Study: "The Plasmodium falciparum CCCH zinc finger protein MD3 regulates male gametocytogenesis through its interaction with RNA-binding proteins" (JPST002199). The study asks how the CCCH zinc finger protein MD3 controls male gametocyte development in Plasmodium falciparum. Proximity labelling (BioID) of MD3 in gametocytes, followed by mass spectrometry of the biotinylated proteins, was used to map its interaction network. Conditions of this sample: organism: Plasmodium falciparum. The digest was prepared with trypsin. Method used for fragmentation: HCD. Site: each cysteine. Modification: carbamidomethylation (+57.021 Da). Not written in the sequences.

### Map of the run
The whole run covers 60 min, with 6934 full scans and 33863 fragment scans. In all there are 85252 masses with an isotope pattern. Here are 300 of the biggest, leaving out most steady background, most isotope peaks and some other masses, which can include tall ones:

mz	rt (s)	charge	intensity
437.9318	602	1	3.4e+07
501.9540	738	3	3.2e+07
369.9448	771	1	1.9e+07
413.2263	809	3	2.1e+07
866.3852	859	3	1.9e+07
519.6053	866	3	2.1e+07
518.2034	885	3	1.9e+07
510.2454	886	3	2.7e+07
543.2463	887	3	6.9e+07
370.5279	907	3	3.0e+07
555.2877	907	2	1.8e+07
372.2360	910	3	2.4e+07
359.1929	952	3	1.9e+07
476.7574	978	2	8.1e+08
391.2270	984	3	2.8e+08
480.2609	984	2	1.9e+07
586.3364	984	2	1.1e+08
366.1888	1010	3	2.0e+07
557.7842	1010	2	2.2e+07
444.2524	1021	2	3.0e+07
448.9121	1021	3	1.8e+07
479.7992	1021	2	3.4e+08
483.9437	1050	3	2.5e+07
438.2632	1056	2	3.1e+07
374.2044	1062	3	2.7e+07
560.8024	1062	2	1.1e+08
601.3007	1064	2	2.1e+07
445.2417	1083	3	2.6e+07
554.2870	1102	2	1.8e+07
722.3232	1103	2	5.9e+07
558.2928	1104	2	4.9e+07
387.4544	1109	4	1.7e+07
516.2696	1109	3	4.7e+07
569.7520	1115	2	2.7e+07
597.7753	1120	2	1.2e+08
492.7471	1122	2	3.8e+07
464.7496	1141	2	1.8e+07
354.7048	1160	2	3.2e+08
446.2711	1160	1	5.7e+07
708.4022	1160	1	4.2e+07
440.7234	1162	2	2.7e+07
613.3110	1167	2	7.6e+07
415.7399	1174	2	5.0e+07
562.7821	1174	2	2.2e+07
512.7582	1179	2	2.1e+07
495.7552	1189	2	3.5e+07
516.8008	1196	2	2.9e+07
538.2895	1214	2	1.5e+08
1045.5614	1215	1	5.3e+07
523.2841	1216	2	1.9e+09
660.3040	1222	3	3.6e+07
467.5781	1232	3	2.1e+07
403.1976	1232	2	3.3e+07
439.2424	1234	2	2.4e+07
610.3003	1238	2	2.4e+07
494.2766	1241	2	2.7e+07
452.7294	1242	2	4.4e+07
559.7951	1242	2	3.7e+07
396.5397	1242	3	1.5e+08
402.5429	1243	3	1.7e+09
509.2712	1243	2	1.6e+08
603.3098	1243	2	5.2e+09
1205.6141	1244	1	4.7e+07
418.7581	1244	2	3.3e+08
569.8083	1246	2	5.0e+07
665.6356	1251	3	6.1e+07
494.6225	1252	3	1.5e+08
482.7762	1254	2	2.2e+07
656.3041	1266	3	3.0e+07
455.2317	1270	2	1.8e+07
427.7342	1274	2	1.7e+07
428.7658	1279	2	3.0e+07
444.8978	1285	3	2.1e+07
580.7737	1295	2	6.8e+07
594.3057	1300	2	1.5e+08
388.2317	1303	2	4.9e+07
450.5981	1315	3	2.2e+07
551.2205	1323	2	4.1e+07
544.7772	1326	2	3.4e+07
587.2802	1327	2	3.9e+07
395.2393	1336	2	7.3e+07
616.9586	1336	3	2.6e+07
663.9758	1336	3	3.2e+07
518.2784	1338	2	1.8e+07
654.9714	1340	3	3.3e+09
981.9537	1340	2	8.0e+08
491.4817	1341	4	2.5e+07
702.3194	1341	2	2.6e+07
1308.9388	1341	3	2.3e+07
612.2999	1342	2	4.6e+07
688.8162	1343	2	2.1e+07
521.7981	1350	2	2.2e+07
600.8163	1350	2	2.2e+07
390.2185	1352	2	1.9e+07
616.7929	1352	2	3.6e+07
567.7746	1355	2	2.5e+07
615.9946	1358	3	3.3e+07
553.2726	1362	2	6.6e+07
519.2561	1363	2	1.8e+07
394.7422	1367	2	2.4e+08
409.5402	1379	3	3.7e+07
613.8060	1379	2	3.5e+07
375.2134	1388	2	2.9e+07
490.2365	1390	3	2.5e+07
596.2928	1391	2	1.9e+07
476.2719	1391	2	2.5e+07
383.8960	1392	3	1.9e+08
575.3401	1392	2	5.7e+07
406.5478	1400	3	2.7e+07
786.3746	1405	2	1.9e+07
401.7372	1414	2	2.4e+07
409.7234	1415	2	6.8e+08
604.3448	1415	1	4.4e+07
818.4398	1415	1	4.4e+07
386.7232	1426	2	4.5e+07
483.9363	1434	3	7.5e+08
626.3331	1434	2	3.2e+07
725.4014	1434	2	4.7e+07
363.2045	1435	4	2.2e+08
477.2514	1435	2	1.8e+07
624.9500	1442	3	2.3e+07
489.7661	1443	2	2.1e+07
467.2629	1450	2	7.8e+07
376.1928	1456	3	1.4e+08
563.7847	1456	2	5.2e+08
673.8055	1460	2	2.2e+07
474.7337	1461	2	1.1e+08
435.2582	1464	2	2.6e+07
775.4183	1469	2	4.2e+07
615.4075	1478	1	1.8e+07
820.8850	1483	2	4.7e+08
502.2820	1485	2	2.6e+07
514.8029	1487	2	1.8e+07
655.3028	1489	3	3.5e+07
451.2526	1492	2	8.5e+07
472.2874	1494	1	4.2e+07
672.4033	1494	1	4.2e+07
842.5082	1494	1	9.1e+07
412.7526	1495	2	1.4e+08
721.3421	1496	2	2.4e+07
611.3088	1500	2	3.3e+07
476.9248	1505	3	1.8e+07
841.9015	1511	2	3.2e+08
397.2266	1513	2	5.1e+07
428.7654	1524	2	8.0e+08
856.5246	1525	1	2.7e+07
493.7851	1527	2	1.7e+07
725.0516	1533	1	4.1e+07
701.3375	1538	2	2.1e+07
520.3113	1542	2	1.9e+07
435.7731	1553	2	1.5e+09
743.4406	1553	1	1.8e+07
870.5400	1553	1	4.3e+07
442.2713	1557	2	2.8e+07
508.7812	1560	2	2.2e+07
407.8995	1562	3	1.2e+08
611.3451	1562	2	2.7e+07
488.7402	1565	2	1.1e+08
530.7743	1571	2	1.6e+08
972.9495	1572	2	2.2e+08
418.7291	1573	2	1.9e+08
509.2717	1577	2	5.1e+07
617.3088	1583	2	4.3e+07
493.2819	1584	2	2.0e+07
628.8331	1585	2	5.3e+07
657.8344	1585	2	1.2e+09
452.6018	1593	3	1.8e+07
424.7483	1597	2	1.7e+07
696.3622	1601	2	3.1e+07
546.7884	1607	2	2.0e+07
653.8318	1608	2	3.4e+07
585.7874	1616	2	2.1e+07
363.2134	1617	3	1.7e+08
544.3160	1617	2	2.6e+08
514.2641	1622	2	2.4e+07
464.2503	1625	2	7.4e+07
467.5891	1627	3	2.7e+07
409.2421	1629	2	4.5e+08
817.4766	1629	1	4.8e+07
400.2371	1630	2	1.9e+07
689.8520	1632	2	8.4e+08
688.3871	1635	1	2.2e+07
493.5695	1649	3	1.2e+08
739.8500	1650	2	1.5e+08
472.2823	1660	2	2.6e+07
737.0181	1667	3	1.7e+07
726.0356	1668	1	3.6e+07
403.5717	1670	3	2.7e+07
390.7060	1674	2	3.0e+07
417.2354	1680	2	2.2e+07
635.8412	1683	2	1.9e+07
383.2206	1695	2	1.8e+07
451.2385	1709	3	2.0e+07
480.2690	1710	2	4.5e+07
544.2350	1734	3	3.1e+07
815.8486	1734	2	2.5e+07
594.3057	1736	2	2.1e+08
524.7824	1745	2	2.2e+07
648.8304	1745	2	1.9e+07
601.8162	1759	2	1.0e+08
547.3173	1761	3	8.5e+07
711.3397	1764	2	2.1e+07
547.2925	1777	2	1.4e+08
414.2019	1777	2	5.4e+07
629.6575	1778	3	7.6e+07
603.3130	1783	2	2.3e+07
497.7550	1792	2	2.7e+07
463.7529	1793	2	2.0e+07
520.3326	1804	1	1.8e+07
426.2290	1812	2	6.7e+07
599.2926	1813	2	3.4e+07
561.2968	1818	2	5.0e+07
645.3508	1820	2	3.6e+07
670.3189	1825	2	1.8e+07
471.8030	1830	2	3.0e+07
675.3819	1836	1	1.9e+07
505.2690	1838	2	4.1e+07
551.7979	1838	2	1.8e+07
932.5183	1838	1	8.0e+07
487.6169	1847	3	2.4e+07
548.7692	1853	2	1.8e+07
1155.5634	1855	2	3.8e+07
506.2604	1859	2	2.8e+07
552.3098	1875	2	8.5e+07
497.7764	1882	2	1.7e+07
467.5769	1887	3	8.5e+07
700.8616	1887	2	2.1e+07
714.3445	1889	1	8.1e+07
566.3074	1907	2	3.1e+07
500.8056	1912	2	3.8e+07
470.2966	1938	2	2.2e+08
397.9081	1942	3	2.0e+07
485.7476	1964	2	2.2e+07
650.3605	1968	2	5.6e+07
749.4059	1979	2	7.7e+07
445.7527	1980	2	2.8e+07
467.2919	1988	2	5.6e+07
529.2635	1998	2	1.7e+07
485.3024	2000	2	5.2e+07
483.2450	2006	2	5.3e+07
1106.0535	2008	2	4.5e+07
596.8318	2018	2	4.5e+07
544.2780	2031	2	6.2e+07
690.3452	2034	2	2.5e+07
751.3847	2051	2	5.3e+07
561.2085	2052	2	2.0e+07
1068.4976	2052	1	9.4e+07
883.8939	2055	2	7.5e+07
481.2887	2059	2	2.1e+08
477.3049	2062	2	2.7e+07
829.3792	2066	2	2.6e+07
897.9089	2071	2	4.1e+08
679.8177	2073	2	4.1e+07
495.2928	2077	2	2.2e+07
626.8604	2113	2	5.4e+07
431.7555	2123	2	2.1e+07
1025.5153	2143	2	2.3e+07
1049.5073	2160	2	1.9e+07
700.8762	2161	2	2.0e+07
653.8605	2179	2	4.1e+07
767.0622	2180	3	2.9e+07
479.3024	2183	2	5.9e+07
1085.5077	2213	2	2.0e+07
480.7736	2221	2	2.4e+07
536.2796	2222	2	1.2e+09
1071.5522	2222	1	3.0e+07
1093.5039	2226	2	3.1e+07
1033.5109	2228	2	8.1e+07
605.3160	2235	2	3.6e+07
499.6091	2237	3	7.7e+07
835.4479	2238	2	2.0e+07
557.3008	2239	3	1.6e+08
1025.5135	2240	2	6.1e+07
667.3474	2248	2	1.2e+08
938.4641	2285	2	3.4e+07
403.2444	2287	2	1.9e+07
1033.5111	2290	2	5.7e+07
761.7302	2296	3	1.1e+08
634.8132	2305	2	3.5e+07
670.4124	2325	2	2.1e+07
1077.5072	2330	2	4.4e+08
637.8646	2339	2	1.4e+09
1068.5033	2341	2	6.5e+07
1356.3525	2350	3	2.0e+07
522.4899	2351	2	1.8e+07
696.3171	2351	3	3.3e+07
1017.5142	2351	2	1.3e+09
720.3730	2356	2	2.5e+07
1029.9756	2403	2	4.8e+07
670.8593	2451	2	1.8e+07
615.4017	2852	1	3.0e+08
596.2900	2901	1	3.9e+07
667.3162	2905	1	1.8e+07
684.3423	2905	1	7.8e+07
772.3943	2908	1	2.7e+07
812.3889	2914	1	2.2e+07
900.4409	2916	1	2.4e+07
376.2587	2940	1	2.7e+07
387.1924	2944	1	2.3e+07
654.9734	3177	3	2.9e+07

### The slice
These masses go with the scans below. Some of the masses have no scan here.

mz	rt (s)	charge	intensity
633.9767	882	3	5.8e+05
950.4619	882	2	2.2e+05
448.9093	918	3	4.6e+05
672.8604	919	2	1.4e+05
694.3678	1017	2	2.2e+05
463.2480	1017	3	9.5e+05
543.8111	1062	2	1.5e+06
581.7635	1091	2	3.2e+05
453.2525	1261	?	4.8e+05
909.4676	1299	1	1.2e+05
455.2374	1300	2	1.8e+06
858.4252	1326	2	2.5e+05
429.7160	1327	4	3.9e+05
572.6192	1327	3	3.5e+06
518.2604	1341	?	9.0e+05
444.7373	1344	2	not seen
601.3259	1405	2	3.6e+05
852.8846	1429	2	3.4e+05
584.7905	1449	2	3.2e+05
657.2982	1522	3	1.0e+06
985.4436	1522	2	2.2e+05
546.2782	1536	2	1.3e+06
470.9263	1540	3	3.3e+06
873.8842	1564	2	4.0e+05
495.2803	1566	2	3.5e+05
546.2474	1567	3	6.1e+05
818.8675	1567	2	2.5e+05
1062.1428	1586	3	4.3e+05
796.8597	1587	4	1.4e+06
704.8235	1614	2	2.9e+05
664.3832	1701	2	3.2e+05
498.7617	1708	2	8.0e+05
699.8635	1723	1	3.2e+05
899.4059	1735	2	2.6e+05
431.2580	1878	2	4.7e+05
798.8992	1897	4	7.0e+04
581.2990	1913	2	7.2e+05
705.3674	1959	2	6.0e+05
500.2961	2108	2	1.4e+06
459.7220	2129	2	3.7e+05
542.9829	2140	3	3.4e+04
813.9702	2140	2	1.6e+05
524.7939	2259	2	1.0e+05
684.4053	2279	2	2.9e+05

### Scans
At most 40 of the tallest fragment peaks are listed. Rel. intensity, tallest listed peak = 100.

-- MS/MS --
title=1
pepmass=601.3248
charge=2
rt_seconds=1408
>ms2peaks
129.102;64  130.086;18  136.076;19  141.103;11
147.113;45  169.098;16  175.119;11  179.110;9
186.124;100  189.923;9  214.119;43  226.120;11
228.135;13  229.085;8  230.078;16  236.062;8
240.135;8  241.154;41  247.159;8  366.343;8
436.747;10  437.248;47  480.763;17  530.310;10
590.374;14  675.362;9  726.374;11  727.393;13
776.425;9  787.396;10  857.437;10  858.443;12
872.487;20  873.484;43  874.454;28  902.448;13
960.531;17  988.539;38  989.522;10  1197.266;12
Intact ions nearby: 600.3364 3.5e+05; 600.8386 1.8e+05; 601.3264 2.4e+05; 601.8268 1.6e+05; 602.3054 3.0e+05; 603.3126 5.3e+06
Assignment: not identified

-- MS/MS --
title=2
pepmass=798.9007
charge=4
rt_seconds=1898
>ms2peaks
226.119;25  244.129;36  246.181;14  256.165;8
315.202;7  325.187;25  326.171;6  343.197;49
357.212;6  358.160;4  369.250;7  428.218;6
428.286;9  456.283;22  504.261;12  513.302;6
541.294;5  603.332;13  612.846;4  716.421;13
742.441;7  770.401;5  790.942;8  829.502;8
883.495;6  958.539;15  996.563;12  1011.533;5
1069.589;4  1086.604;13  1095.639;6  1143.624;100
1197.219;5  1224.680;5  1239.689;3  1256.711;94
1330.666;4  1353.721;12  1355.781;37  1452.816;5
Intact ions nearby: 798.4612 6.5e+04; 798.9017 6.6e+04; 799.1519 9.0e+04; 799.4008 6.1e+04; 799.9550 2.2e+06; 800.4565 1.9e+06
Assignment: unassigned

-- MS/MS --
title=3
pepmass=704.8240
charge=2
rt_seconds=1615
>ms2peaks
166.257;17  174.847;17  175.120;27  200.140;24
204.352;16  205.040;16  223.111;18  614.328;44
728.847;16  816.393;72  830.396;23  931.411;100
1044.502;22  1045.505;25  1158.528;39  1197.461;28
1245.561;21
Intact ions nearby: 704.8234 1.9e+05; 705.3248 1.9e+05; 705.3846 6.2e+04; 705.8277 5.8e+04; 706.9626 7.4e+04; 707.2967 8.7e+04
Assignment: YSNIDSDIYYR - 0.99
Peak identities: 175.120 y1; 614.328 y4; 816.393 y6; 931.411 y7; 1044.502 y8; 1158.528 y9; 1245.561 y10; 223.111 a2; 1045.505 y8+i

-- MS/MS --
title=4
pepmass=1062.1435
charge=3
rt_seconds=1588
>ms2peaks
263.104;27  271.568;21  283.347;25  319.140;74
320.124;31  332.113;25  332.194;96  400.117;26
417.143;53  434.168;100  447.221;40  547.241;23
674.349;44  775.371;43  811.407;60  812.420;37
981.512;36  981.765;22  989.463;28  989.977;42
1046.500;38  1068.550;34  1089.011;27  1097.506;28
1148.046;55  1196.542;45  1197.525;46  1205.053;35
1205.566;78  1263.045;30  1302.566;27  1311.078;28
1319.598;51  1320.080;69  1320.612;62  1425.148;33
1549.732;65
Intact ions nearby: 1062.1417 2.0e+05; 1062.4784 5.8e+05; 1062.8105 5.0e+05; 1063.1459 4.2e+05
Assignment: NGFDLNDDTTNSNNLGEGTHSAVHNLDGQK - 0.90
Peak identities: 332.194 y3; 447.221 y4; 674.349 y6; 811.407 y7; 981.512 y9; 1068.550 y10; 1549.732 y15; 775.371 y15^2; 989.463 y19^2; 1046.500 y20^2; 1205.053 y23^2; 1319.598 y25^2; 319.140 b3; 434.168 b4; 1196.542 y23-NH3^2; 1311.078 y25-NH3^2; 1425.148 y27-NH3^2; 417.143 b4-NH3; 263.104 FD internal; 320.124 GFD internal

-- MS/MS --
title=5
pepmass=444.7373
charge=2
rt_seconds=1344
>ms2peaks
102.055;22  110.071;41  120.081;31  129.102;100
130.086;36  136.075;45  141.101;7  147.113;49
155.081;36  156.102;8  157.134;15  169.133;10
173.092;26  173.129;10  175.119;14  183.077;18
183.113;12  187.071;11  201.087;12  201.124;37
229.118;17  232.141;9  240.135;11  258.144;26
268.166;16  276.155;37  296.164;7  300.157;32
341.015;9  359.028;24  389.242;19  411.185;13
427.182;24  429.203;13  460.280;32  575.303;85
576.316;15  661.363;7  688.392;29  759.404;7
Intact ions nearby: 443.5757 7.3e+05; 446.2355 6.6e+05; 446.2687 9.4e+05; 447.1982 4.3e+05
Assignment: EAIDALEK - 0.99
Peak identities: 147.113 y1; 276.155 y2; 389.242 y3; 460.280 y4; 575.303 y5; 688.392 y6; 201.087 b2; 429.203 b4; 129.102 y1-H2O; 130.086 y1-NH3; 258.144 y2-H2O; 183.077 b2-H2O; 296.164 b3-H2O; 411.185 b4-H2O; 102.055 a1; 173.092 a2; 187.071 DA internal; 201.124 ID-CO internal; 229.118 ID internal; 300.157 AID internal

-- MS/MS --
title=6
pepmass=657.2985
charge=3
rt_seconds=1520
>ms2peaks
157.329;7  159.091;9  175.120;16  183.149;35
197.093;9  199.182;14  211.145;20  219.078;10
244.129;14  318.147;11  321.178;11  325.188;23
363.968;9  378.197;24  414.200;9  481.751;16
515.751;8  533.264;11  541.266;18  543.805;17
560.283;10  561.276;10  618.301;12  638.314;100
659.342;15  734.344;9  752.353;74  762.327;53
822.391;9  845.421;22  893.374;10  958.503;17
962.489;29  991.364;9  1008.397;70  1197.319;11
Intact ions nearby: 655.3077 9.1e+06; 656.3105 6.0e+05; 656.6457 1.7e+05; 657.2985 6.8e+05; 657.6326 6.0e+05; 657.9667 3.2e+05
Assignment: KDTSTNDMDPLNPYGSSK - 0.99
Peak identities: 321.178 y3; 378.197 y4; 541.266 y5; 638.314 y6; 752.353 y7; 962.489 y9; 481.751 y9^2; 244.129 b2; 533.264 b5; 762.327 b7; 893.374 b8; 1008.397 b9; 734.344 y7-H2O; 414.200 b4-H2O; 991.364 b9-NH3; 183.149 PL-CO internal; 211.145 PL internal; 318.147 PYG internal; 325.188 PLN internal

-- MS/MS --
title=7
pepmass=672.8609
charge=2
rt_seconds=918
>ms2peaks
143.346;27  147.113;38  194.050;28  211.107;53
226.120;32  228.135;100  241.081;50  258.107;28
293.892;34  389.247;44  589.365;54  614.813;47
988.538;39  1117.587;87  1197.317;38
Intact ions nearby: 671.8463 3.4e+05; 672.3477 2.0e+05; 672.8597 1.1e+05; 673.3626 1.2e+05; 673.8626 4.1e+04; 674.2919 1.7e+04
Assignment: VQEGDNITVNKK - 0.90
Peak identities: 147.113 y1; 389.247 y3; 589.365 y5; 988.538 y9; 1117.587 y10; 228.135 b2; 614.813 y11-NH3^2; 211.107 b2-NH3; 258.107 QE internal

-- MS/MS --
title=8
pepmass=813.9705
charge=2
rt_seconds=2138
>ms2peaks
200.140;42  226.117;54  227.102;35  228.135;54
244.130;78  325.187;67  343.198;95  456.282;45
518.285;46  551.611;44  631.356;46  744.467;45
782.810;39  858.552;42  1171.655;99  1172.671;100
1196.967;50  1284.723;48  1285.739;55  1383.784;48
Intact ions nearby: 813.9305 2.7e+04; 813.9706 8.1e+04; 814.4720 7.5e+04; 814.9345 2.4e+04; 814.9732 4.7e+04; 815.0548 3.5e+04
Assignment: DKVIGQEIIIEEIK - 0.90
Peak identities: 518.285 y4; 631.356 y5; 1171.655 y10; 1284.723 y11; 1383.784 y12; 244.130 b2; 343.198 b3; 456.282 b4; 226.117 b2-H2O; 227.102 b2-NH3; 325.187 b3-H2O

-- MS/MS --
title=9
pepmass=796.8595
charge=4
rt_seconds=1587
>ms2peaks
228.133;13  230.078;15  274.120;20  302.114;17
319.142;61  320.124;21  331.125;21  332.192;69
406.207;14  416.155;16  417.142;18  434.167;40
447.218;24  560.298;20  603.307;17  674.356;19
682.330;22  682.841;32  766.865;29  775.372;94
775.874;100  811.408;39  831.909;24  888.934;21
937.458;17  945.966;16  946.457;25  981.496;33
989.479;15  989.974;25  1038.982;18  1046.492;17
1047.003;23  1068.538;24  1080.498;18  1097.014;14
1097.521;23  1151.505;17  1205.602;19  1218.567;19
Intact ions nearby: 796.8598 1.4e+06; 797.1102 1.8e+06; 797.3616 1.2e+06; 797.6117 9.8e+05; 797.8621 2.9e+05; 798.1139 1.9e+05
Same neutral mass as scan 4, in a different charge state and at about the same time. Shared peaks include that scan's y4, y6, y7, y9, y10, y15^2, y19^2 and y20^2.
Assignment: NGFDLNDDTTNSNNLGEGTHSAVHNLDGQK - 0.99
Peak identities: 332.192 y3; 447.218 y4; 560.298 y5; 674.356 y6; 811.408 y7; 406.207 y7^2; 981.496 y9; 1068.538 y10; 1205.602 y11; 603.307 y11^2; 682.330 y13^2; 775.372 y15^2; 831.909 y16^2; 888.934 y17^2; 945.966 y18^2; 989.479 y19^2; 1046.492 y20^2; 1097.014 y21^2; 319.142 b3; 434.167 b4; 766.865 y15-NH3^2; 937.458 y18-NH3^2; 302.114 b3-NH3; 416.155 b4-H2O; 417.142 b4-NH3; 228.133 LN internal; 230.078 ND internal; 320.124 GFD internal; 775.874 y15^2+i; 989.974 y19^2+i; 1047.003 y20^2+i; 1097.521 y21^2+i

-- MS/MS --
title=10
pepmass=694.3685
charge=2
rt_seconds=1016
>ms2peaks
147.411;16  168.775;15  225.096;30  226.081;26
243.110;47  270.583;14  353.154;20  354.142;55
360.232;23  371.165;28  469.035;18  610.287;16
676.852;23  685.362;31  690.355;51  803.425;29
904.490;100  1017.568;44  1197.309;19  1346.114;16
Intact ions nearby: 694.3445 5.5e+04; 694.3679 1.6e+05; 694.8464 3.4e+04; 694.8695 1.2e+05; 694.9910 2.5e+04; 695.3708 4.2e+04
Assignment: QNQITITNDKGR - 0.99
Peak identities: 360.232 y3; 690.355 y6; 803.425 y7; 904.490 y8; 1017.568 y9; 243.110 b2; 371.165 b3; 225.096 b2-H2O; 226.081 b2-NH3; 353.154 b3-H2O; 354.142 b3-NH3; 685.362 precursor-H2O^2

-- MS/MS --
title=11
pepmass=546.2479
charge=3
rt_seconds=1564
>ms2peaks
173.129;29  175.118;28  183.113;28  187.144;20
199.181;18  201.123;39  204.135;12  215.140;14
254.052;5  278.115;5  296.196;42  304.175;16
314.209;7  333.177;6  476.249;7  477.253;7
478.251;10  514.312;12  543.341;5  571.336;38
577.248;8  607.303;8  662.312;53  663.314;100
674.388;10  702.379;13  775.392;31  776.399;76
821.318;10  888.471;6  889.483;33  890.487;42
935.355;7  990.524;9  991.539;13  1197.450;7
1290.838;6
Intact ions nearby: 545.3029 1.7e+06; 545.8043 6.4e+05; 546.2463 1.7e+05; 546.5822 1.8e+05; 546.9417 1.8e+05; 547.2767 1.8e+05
Assignment: RFPLGMNDEDEEGK - 0.99
Peak identities: 204.135 y2; 333.177 y3; 577.248 y5; 821.318 y7; 935.355 y8; 304.175 b2; 514.312 b4; 571.336 b5; 702.379 b6; 543.341 a5

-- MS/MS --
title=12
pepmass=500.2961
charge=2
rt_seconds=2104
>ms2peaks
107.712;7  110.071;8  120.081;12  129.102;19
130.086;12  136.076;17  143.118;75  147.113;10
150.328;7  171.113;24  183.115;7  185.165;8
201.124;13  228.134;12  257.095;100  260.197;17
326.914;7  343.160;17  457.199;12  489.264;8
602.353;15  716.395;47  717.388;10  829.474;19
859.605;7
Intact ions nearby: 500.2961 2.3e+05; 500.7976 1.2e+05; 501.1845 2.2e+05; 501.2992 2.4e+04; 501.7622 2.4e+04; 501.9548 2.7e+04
Assignment: GLLNLNDIK - 0.99
Peak identities: 147.113 y1; 260.197 y2; 489.264 y4; 602.353 y5; 716.395 y6; 829.474 y7; 171.113 b2; 129.102 y1-H2O; 130.086 y1-NH3; 143.118 a2; 228.134 LN internal; 343.160 LND internal

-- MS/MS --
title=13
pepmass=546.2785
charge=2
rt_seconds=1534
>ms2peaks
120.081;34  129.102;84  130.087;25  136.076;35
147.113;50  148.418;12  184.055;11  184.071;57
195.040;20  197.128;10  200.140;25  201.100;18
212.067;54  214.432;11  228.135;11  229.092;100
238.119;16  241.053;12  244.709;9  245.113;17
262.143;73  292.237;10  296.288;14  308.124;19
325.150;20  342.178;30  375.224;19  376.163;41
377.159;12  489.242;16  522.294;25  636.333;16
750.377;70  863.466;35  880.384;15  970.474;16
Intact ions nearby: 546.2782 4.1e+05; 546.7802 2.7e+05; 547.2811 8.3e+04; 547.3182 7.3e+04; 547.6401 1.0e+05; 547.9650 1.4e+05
Assignment: NNINNFIDK - 0.99
Peak identities: 147.113 y1; 262.143 y2; 375.224 y3; 522.294 y4; 636.333 y5; 750.377 y6; 863.466 y7; 229.092 b2; 342.178 b3; 129.102 y1-H2O; 130.087 y1-NH3; 245.113 y2-NH3; 212.067 b2-NH3; 325.150 b3-NH3; 201.100 a2; 200.140 NI-CO internal; 228.135 NI internal; 376.163 NNF internal; 489.242 INNF internal; 120.081 immonium F

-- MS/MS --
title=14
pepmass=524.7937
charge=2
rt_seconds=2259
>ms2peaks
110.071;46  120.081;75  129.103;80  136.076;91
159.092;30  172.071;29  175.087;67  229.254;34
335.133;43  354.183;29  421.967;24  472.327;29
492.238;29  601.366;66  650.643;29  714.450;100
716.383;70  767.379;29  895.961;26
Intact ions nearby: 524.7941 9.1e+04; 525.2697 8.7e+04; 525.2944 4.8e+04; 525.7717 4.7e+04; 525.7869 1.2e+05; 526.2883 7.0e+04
Assignment: NGYLEAILR - 0.50 / NGYLEALLR - 0.50
Peak identities (top candidate): 472.327 y4; 601.366 y5; 714.450 y6; 172.071 b2; 335.133 b3; 136.076 immonium Y

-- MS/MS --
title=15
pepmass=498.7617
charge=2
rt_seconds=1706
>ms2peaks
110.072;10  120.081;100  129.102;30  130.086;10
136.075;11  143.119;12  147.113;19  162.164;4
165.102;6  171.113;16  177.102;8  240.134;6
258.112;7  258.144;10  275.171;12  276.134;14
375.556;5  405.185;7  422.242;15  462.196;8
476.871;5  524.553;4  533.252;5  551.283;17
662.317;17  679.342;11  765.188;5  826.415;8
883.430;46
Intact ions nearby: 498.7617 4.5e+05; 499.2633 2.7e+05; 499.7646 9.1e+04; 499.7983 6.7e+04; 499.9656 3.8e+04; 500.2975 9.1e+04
Assignment: LGFQEFQK - 0.99
Peak identities: 147.113 y1; 275.171 y2; 422.242 y3; 551.283 y4; 679.342 y5; 826.415 y6; 883.430 y7; 171.113 b2; 129.102 y1-H2O; 130.086 y1-NH3; 258.144 y2-NH3; 662.317 y5-NH3; 143.119 a2; 276.134 FQ internal; 462.196 GFQE internal; 120.081 immonium F

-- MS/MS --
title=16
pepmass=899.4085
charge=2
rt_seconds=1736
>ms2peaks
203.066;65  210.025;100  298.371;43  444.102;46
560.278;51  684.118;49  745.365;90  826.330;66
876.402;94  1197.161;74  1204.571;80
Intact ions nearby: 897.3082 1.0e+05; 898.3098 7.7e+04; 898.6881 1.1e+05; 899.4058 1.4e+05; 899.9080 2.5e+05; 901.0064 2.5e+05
Assignment: DSIDYSQLMGQNNNAK - 0.90
Peak identities: 560.278 y5; 745.365 y7; 876.402 y8; 1204.571 y11; 203.066 b2

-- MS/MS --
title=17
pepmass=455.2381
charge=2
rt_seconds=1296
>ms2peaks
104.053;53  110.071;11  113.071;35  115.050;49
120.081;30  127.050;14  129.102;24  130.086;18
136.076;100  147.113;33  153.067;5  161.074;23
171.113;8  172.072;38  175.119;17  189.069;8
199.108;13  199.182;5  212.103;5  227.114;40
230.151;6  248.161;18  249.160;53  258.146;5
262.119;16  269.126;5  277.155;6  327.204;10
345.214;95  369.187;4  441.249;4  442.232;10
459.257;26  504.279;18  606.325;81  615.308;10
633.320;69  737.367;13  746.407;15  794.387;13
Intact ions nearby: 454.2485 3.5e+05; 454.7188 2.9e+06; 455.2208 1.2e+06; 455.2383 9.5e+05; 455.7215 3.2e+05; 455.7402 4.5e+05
Assignment: YIESLER - 0.99
Peak identities: 175.119 y1; 504.279 y4; 633.320 y5; 746.407 y6; 277.155 b2; 615.308 y5-H2O; 249.160 a2; 136.076 immonium Y
Probably mixed in: GGGMFNPTK [z=2] - 115.050 b2; 147.113 y1; 172.072 b3; 248.161 y2; 345.214 y3; 459.257 y4; 606.325 y5; 737.367 y6; 794.387 y7

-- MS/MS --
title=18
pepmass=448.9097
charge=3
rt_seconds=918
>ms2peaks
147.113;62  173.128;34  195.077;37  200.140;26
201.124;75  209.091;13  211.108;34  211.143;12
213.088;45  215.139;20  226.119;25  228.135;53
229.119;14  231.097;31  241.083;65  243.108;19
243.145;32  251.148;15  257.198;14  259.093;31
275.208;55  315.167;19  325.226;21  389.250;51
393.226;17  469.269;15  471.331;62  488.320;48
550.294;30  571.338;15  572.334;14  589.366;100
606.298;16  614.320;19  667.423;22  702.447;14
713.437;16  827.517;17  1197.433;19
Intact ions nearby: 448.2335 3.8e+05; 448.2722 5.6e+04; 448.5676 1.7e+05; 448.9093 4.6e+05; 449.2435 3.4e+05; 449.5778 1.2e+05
Same neutral mass as scan 7, in a different charge state and at about the same time. Shared peaks include that scan's b2, y1, y3 and y5.
Assignment: VQEGDNITVNKK - 0.99
Peak identities: 147.113 y1; 275.208 y2; 389.250 y3; 488.320 y4; 589.366 y5; 702.447 y6; 228.135 b2; 257.198 y2-H2O; 572.334 y5-NH3; 550.294 y10-H2O^2; 614.320 y11-H2O^2; 211.108 b2-NH3; 200.140 a2; 173.128 TV-CO internal; 201.124 TV internal; 215.139 IT internal; 243.145 NK internal; 315.167 TVN internal

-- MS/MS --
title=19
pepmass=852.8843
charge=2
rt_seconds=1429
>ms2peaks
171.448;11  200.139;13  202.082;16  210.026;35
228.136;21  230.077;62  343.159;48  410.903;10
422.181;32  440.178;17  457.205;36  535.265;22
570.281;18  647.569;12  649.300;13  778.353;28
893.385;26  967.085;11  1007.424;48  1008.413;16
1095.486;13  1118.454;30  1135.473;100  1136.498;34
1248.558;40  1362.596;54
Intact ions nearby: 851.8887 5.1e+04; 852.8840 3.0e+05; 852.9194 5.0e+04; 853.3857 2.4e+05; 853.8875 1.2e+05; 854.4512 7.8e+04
Assignment: NDLNIQNDENICSR - 0.99
Peak identities: 422.181 y3; 535.265 y4; 649.300 y5; 778.353 y6; 893.385 y7; 1007.424 y8; 1135.473 y9; 1248.558 y10; 1362.596 y11; 230.077 b2; 343.159 b3; 457.205 b4; 570.281 b5; 1118.454 y9-NH3; 440.178 b4-NH3; 202.082 a2

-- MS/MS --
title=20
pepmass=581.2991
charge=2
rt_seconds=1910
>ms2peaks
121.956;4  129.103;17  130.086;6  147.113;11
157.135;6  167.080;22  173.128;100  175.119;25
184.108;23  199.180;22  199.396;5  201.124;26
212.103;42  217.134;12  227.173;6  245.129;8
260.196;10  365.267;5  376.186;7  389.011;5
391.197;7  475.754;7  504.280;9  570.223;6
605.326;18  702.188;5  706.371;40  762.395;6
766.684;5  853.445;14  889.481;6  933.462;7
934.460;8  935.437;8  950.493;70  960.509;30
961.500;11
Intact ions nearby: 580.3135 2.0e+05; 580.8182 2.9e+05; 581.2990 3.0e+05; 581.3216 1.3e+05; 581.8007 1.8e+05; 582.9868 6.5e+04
Assignment: PNPFTTLTDR - 0.99
Peak identities: 175.119 y1; 391.197 y3; 504.280 y4; 605.326 y5; 706.371 y6; 853.445 y7; 950.493 y8; 475.754 y8^2; 212.103 b2; 933.462 y8-NH3; 184.108 a2; 217.134 PF-CO internal; 245.129 PF internal; 934.460 y8-NH3+i

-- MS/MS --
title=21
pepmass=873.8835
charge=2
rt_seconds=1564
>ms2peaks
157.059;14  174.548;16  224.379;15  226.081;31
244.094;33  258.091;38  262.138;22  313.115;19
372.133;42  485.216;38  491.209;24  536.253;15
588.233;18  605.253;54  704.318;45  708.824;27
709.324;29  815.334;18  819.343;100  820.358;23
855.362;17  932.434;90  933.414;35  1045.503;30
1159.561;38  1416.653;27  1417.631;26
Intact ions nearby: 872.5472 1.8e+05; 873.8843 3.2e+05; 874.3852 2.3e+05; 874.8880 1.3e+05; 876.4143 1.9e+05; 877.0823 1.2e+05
Assignment: ENSPCNIIDVNNDDK - 0.99
Peak identities: 262.138 y2; 491.209 y4; 605.253 y5; 704.318 y6; 819.343 y7; 932.434 y8; 1045.503 y9; 1159.561 y10; 1416.653 y12; 708.824 y12^2; 244.094 b2; 815.334 b7; 588.233 y5-NH3; 226.081 b2-H2O; 313.115 b3-H2O; 258.091 PC internal; 372.133 PCN internal; 485.216 PCNI internal; 709.324 y12^2+i

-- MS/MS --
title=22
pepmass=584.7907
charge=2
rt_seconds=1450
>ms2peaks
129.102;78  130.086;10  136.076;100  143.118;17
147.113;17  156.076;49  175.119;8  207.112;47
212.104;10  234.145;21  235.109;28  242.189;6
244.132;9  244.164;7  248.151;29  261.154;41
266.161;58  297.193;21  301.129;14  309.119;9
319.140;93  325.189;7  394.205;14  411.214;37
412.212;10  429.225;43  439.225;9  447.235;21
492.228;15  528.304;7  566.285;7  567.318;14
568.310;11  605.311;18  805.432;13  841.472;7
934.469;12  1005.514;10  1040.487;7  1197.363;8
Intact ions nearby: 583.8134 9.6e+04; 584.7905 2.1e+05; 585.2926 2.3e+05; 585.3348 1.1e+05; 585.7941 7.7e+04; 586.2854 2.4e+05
Assignment: YAESLIEESK - 0.99
Peak identities: 147.113 y1; 234.145 y2; 492.228 y4; 605.311 y5; 805.432 y7; 934.469 y8; 1005.514 y9; 235.109 b2; 129.102 y1-H2O; 130.086 y1-NH3; 207.112 a2; 136.076 immonium Y

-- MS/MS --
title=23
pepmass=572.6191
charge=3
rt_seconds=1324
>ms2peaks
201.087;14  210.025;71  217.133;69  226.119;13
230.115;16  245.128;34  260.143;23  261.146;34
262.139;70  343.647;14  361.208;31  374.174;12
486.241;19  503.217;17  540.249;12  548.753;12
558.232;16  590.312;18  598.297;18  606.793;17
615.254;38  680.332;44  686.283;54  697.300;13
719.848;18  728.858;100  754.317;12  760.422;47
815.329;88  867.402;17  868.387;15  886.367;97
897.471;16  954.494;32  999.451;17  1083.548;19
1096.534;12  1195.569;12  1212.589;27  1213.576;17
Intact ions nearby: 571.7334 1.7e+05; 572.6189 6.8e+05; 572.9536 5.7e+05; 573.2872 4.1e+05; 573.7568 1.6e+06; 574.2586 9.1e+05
Assignment: MKPFEEGHGITQVDK - 0.99
Peak identities: 262.139 y2; 361.208 y3; 590.312 y5; 760.422 y7; 897.471 y8; 954.494 y9; 1083.548 y10; 1212.589 y11; 606.793 y11^2; 680.332 y12^2; 728.858 y13^2; 486.241 y13^3; 260.143 b2; 1195.569 y11-NH3; 719.848 y13-H2O^2; 374.174 PFE internal; 503.217 PFEE internal

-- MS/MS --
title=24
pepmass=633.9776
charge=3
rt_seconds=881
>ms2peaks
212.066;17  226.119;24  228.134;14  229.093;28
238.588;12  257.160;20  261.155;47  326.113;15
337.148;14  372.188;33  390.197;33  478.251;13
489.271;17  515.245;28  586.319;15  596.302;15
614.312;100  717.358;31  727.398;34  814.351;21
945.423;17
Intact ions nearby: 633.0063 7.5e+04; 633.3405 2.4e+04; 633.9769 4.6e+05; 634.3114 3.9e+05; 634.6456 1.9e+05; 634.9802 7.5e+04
Assignment: KQEEVINNNNNNVENK - 0.99
Peak identities: 261.155 y2; 390.197 y3; 489.271 y4; 717.358 y6; 945.423 y8; 257.160 b2; 515.245 b4; 614.312 b5; 727.398 b6; 478.251 b8^2; 372.188 y3-H2O; 596.302 b5-H2O; 586.319 a5; 228.134 IN internal; 229.093 NN internal

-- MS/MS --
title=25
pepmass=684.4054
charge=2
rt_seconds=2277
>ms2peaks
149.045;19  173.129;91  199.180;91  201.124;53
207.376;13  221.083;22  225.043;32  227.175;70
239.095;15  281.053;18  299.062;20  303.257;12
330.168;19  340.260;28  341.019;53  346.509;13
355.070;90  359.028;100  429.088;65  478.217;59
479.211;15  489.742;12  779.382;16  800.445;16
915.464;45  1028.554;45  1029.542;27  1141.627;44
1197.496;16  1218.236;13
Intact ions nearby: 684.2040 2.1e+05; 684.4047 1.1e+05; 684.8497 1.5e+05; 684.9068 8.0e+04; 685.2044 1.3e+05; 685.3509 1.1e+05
Assignment: LLLIDNNLNGIR - 0.90
Peak identities: 800.445 y7; 915.464 y8; 1028.554 y9; 1141.627 y10; 227.175 b2; 340.260 b3; 199.180 a2

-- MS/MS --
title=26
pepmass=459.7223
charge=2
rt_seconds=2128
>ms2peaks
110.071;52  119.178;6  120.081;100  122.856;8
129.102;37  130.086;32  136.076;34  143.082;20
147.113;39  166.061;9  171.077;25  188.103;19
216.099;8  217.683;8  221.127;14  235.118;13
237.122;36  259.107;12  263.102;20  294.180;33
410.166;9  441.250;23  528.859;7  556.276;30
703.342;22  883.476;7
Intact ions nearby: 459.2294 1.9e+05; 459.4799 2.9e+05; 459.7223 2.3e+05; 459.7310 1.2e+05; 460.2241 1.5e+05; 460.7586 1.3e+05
Assignment: NTFDFFK - 0.99
Peak identities: 147.113 y1; 294.180 y2; 441.250 y3; 556.276 y4; 703.342 y5; 216.099 b2; 129.102 y1-H2O; 130.086 y1-NH3; 188.103 a2; 263.102 FD internal; 120.081 immonium F

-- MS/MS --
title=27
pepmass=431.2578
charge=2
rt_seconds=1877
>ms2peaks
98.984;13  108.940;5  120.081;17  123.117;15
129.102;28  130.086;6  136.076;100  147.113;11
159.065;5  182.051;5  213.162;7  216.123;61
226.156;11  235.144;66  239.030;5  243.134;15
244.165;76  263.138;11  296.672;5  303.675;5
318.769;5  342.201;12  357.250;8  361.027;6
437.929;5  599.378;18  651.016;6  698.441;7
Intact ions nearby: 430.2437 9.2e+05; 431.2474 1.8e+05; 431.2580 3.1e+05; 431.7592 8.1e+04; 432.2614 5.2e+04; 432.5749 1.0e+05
Assignment: YVIEIPK - 0.99
Peak identities: 147.113 y1; 244.165 y2; 357.250 y3; 599.378 y5; 698.441 y6; 263.138 b2; 129.102 y1-H2O; 130.086 y1-NH3; 226.156 y2-H2O; 235.144 a2; 243.134 IE internal; 342.201 VIE internal; 136.076 immonium Y

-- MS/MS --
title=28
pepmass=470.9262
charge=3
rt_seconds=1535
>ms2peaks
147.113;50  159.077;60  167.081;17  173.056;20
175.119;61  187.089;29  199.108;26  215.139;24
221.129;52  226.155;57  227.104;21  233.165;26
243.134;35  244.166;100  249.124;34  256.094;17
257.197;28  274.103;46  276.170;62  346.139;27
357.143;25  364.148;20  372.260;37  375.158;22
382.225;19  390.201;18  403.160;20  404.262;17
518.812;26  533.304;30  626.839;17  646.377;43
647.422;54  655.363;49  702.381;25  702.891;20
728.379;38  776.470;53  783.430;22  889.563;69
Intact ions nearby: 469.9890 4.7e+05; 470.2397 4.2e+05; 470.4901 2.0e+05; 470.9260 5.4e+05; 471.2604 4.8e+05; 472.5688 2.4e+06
Assignment: TGDTFLEFKKPK - 0.99
Peak identities: 147.113 y1; 244.166 y2; 372.260 y3; 647.422 y5; 776.470 y6; 889.563 y7; 518.812 y8^2; 655.363 y11^2; 159.077 b2; 274.103 b3; 375.158 b4; 226.155 y2-H2O; 256.094 b3-H2O; 357.143 b4-H2O; 173.056 GD internal; 215.139 LE-CO internal; 221.129 TF-CO internal; 243.134 LE internal; 249.124 TF internal; 257.197 KK internal; 276.170 FK internal; 346.139 DTF-H2O internal; 364.148 DTF internal; 390.201 FLE internal

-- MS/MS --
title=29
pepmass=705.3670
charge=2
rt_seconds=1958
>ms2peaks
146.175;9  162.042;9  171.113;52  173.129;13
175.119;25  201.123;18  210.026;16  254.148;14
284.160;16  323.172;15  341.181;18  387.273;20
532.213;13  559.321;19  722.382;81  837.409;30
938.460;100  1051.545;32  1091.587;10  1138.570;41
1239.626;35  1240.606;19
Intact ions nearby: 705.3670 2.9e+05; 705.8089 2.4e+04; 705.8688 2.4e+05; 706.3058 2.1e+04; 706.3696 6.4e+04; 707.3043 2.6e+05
Assignment: AVTSLTDYGDVIR - 0.99
Peak identities: 175.119 y1; 387.273 y3; 559.321 y5; 722.382 y6; 837.409 y7; 938.460 y8; 1051.545 y9; 1138.570 y10; 1239.626 y11; 171.113 b2; 254.148 b3-H2O; 341.181 b4-H2O; 173.129 VT-CO internal; 201.123 VT internal

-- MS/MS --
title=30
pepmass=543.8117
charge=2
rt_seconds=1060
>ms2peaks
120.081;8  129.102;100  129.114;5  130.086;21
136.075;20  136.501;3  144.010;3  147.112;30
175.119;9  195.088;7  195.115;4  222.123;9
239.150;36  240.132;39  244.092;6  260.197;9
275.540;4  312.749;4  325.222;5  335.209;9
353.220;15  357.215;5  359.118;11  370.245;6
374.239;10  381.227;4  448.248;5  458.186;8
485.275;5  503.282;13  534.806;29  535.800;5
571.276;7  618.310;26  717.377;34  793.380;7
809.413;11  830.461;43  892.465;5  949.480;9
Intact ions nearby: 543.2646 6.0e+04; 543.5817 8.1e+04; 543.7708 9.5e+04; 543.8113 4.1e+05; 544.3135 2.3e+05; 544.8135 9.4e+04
Assignment: QKIVDENIK - 0.99
Peak identities: 147.112 y1; 260.197 y2; 374.239 y3; 503.282 y4; 618.310 y5; 717.377 y6; 830.461 y7; 370.245 b3; 129.102 y1-H2O; 130.086 y1-NH3; 357.215 y3-NH3; 485.275 y4-H2O; 239.150 b2-H2O; 240.132 b2-NH3; 353.220 b3-NH3; 809.413 b7-H2O; 534.806 precursor-H2O^2; 244.092 EN internal; 359.118 DEN internal; 458.186 VDEN internal

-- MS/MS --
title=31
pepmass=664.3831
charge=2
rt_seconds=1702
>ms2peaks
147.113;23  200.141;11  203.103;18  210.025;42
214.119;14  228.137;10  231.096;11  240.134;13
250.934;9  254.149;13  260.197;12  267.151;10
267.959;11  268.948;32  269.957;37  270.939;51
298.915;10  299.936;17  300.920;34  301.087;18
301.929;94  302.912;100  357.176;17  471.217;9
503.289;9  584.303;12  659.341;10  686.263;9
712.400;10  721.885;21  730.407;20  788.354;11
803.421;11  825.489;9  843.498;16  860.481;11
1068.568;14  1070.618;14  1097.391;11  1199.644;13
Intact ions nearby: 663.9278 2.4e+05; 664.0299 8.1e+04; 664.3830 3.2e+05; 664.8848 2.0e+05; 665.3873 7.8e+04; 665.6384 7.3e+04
Assignment: KENIININEIK - 0.99
Peak identities: 147.113 y1; 260.197 y2; 503.289 y4; 730.407 y6; 843.498 y7; 1070.618 y9; 1199.644 y10; 712.400 b6; 825.489 b7; 1068.568 b9; 240.134 b2-H2O

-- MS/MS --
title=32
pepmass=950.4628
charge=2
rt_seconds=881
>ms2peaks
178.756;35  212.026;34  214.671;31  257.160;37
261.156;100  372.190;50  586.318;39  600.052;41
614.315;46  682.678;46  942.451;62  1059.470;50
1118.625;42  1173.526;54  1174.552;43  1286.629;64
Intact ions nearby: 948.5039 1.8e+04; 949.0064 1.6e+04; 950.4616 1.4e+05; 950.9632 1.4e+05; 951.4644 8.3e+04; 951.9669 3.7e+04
Same neutral mass as scan 24, in a different charge state and at about the same time. The peaks in common include scan 24's b2, b5 and y2.
Assignment: KQEEVINNNNNNVENK - 0.90
Peak identities: 261.156 y2; 1173.526 y10; 257.160 b2; 614.315 b5; 372.190 y3-H2O; 586.318 a5

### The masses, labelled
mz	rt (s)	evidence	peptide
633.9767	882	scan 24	KQEEVINNNNNNVENK
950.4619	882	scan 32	KQEEVINNNNNNVENK
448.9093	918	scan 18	VQEGDNITVNKK
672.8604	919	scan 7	VQEGDNITVNKK
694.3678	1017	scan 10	QNQITITNDKGR
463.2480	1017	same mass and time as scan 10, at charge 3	QNQITITNDKGR
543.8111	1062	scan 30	QKIVDENIK
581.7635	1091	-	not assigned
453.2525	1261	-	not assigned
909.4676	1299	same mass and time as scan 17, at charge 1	YIESLER
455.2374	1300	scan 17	YIESLER
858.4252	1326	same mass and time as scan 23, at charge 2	MKPFEEGHGITQVDK
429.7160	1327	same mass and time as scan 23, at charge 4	MKPFEEGHGITQVDK
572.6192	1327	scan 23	MKPFEEGHGITQVDK
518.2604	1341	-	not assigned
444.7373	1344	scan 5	EAIDALEK
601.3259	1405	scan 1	not assigned
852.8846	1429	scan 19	NDLNIQNDENICSR
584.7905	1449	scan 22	YAESLIEESK
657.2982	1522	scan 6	KDTSTNDMDPLNPYGSSK
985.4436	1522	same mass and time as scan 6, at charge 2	KDTSTNDMDPLNPYGSSK
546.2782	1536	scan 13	NNINNFIDK
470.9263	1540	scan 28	TGDTFLEFKKPK
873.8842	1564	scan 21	ENSPCNIIDVNNDDK
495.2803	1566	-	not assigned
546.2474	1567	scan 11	RFPLGMNDEDEEGK
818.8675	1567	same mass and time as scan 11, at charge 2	RFPLGMNDEDEEGK
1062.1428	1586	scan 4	NGFDLNDDTTNSNNLGEGTHSAVHNLDGQK
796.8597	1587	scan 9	NGFDLNDDTTNSNNLGEGTHSAVHNLDGQK
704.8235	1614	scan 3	YSNIDSDIYYR
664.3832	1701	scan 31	KENIININEIK
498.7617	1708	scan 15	LGFQEFQK
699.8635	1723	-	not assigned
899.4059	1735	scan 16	DSIDYSQLMGQNNNAK
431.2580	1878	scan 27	YVIEIPK
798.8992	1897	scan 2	not assigned
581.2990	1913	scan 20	PNPFTTLTDR
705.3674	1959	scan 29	AVTSLTDYGDVIR
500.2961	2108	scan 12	GLLNLNDIK
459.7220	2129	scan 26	NTFDFFK
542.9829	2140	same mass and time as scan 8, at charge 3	DKVIGQEIIIEEIK
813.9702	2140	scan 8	DKVIGQEIIIEEIK
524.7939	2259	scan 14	NGYLEAILR (I or L uncertain)
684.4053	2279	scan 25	LLLIDNNLNGIR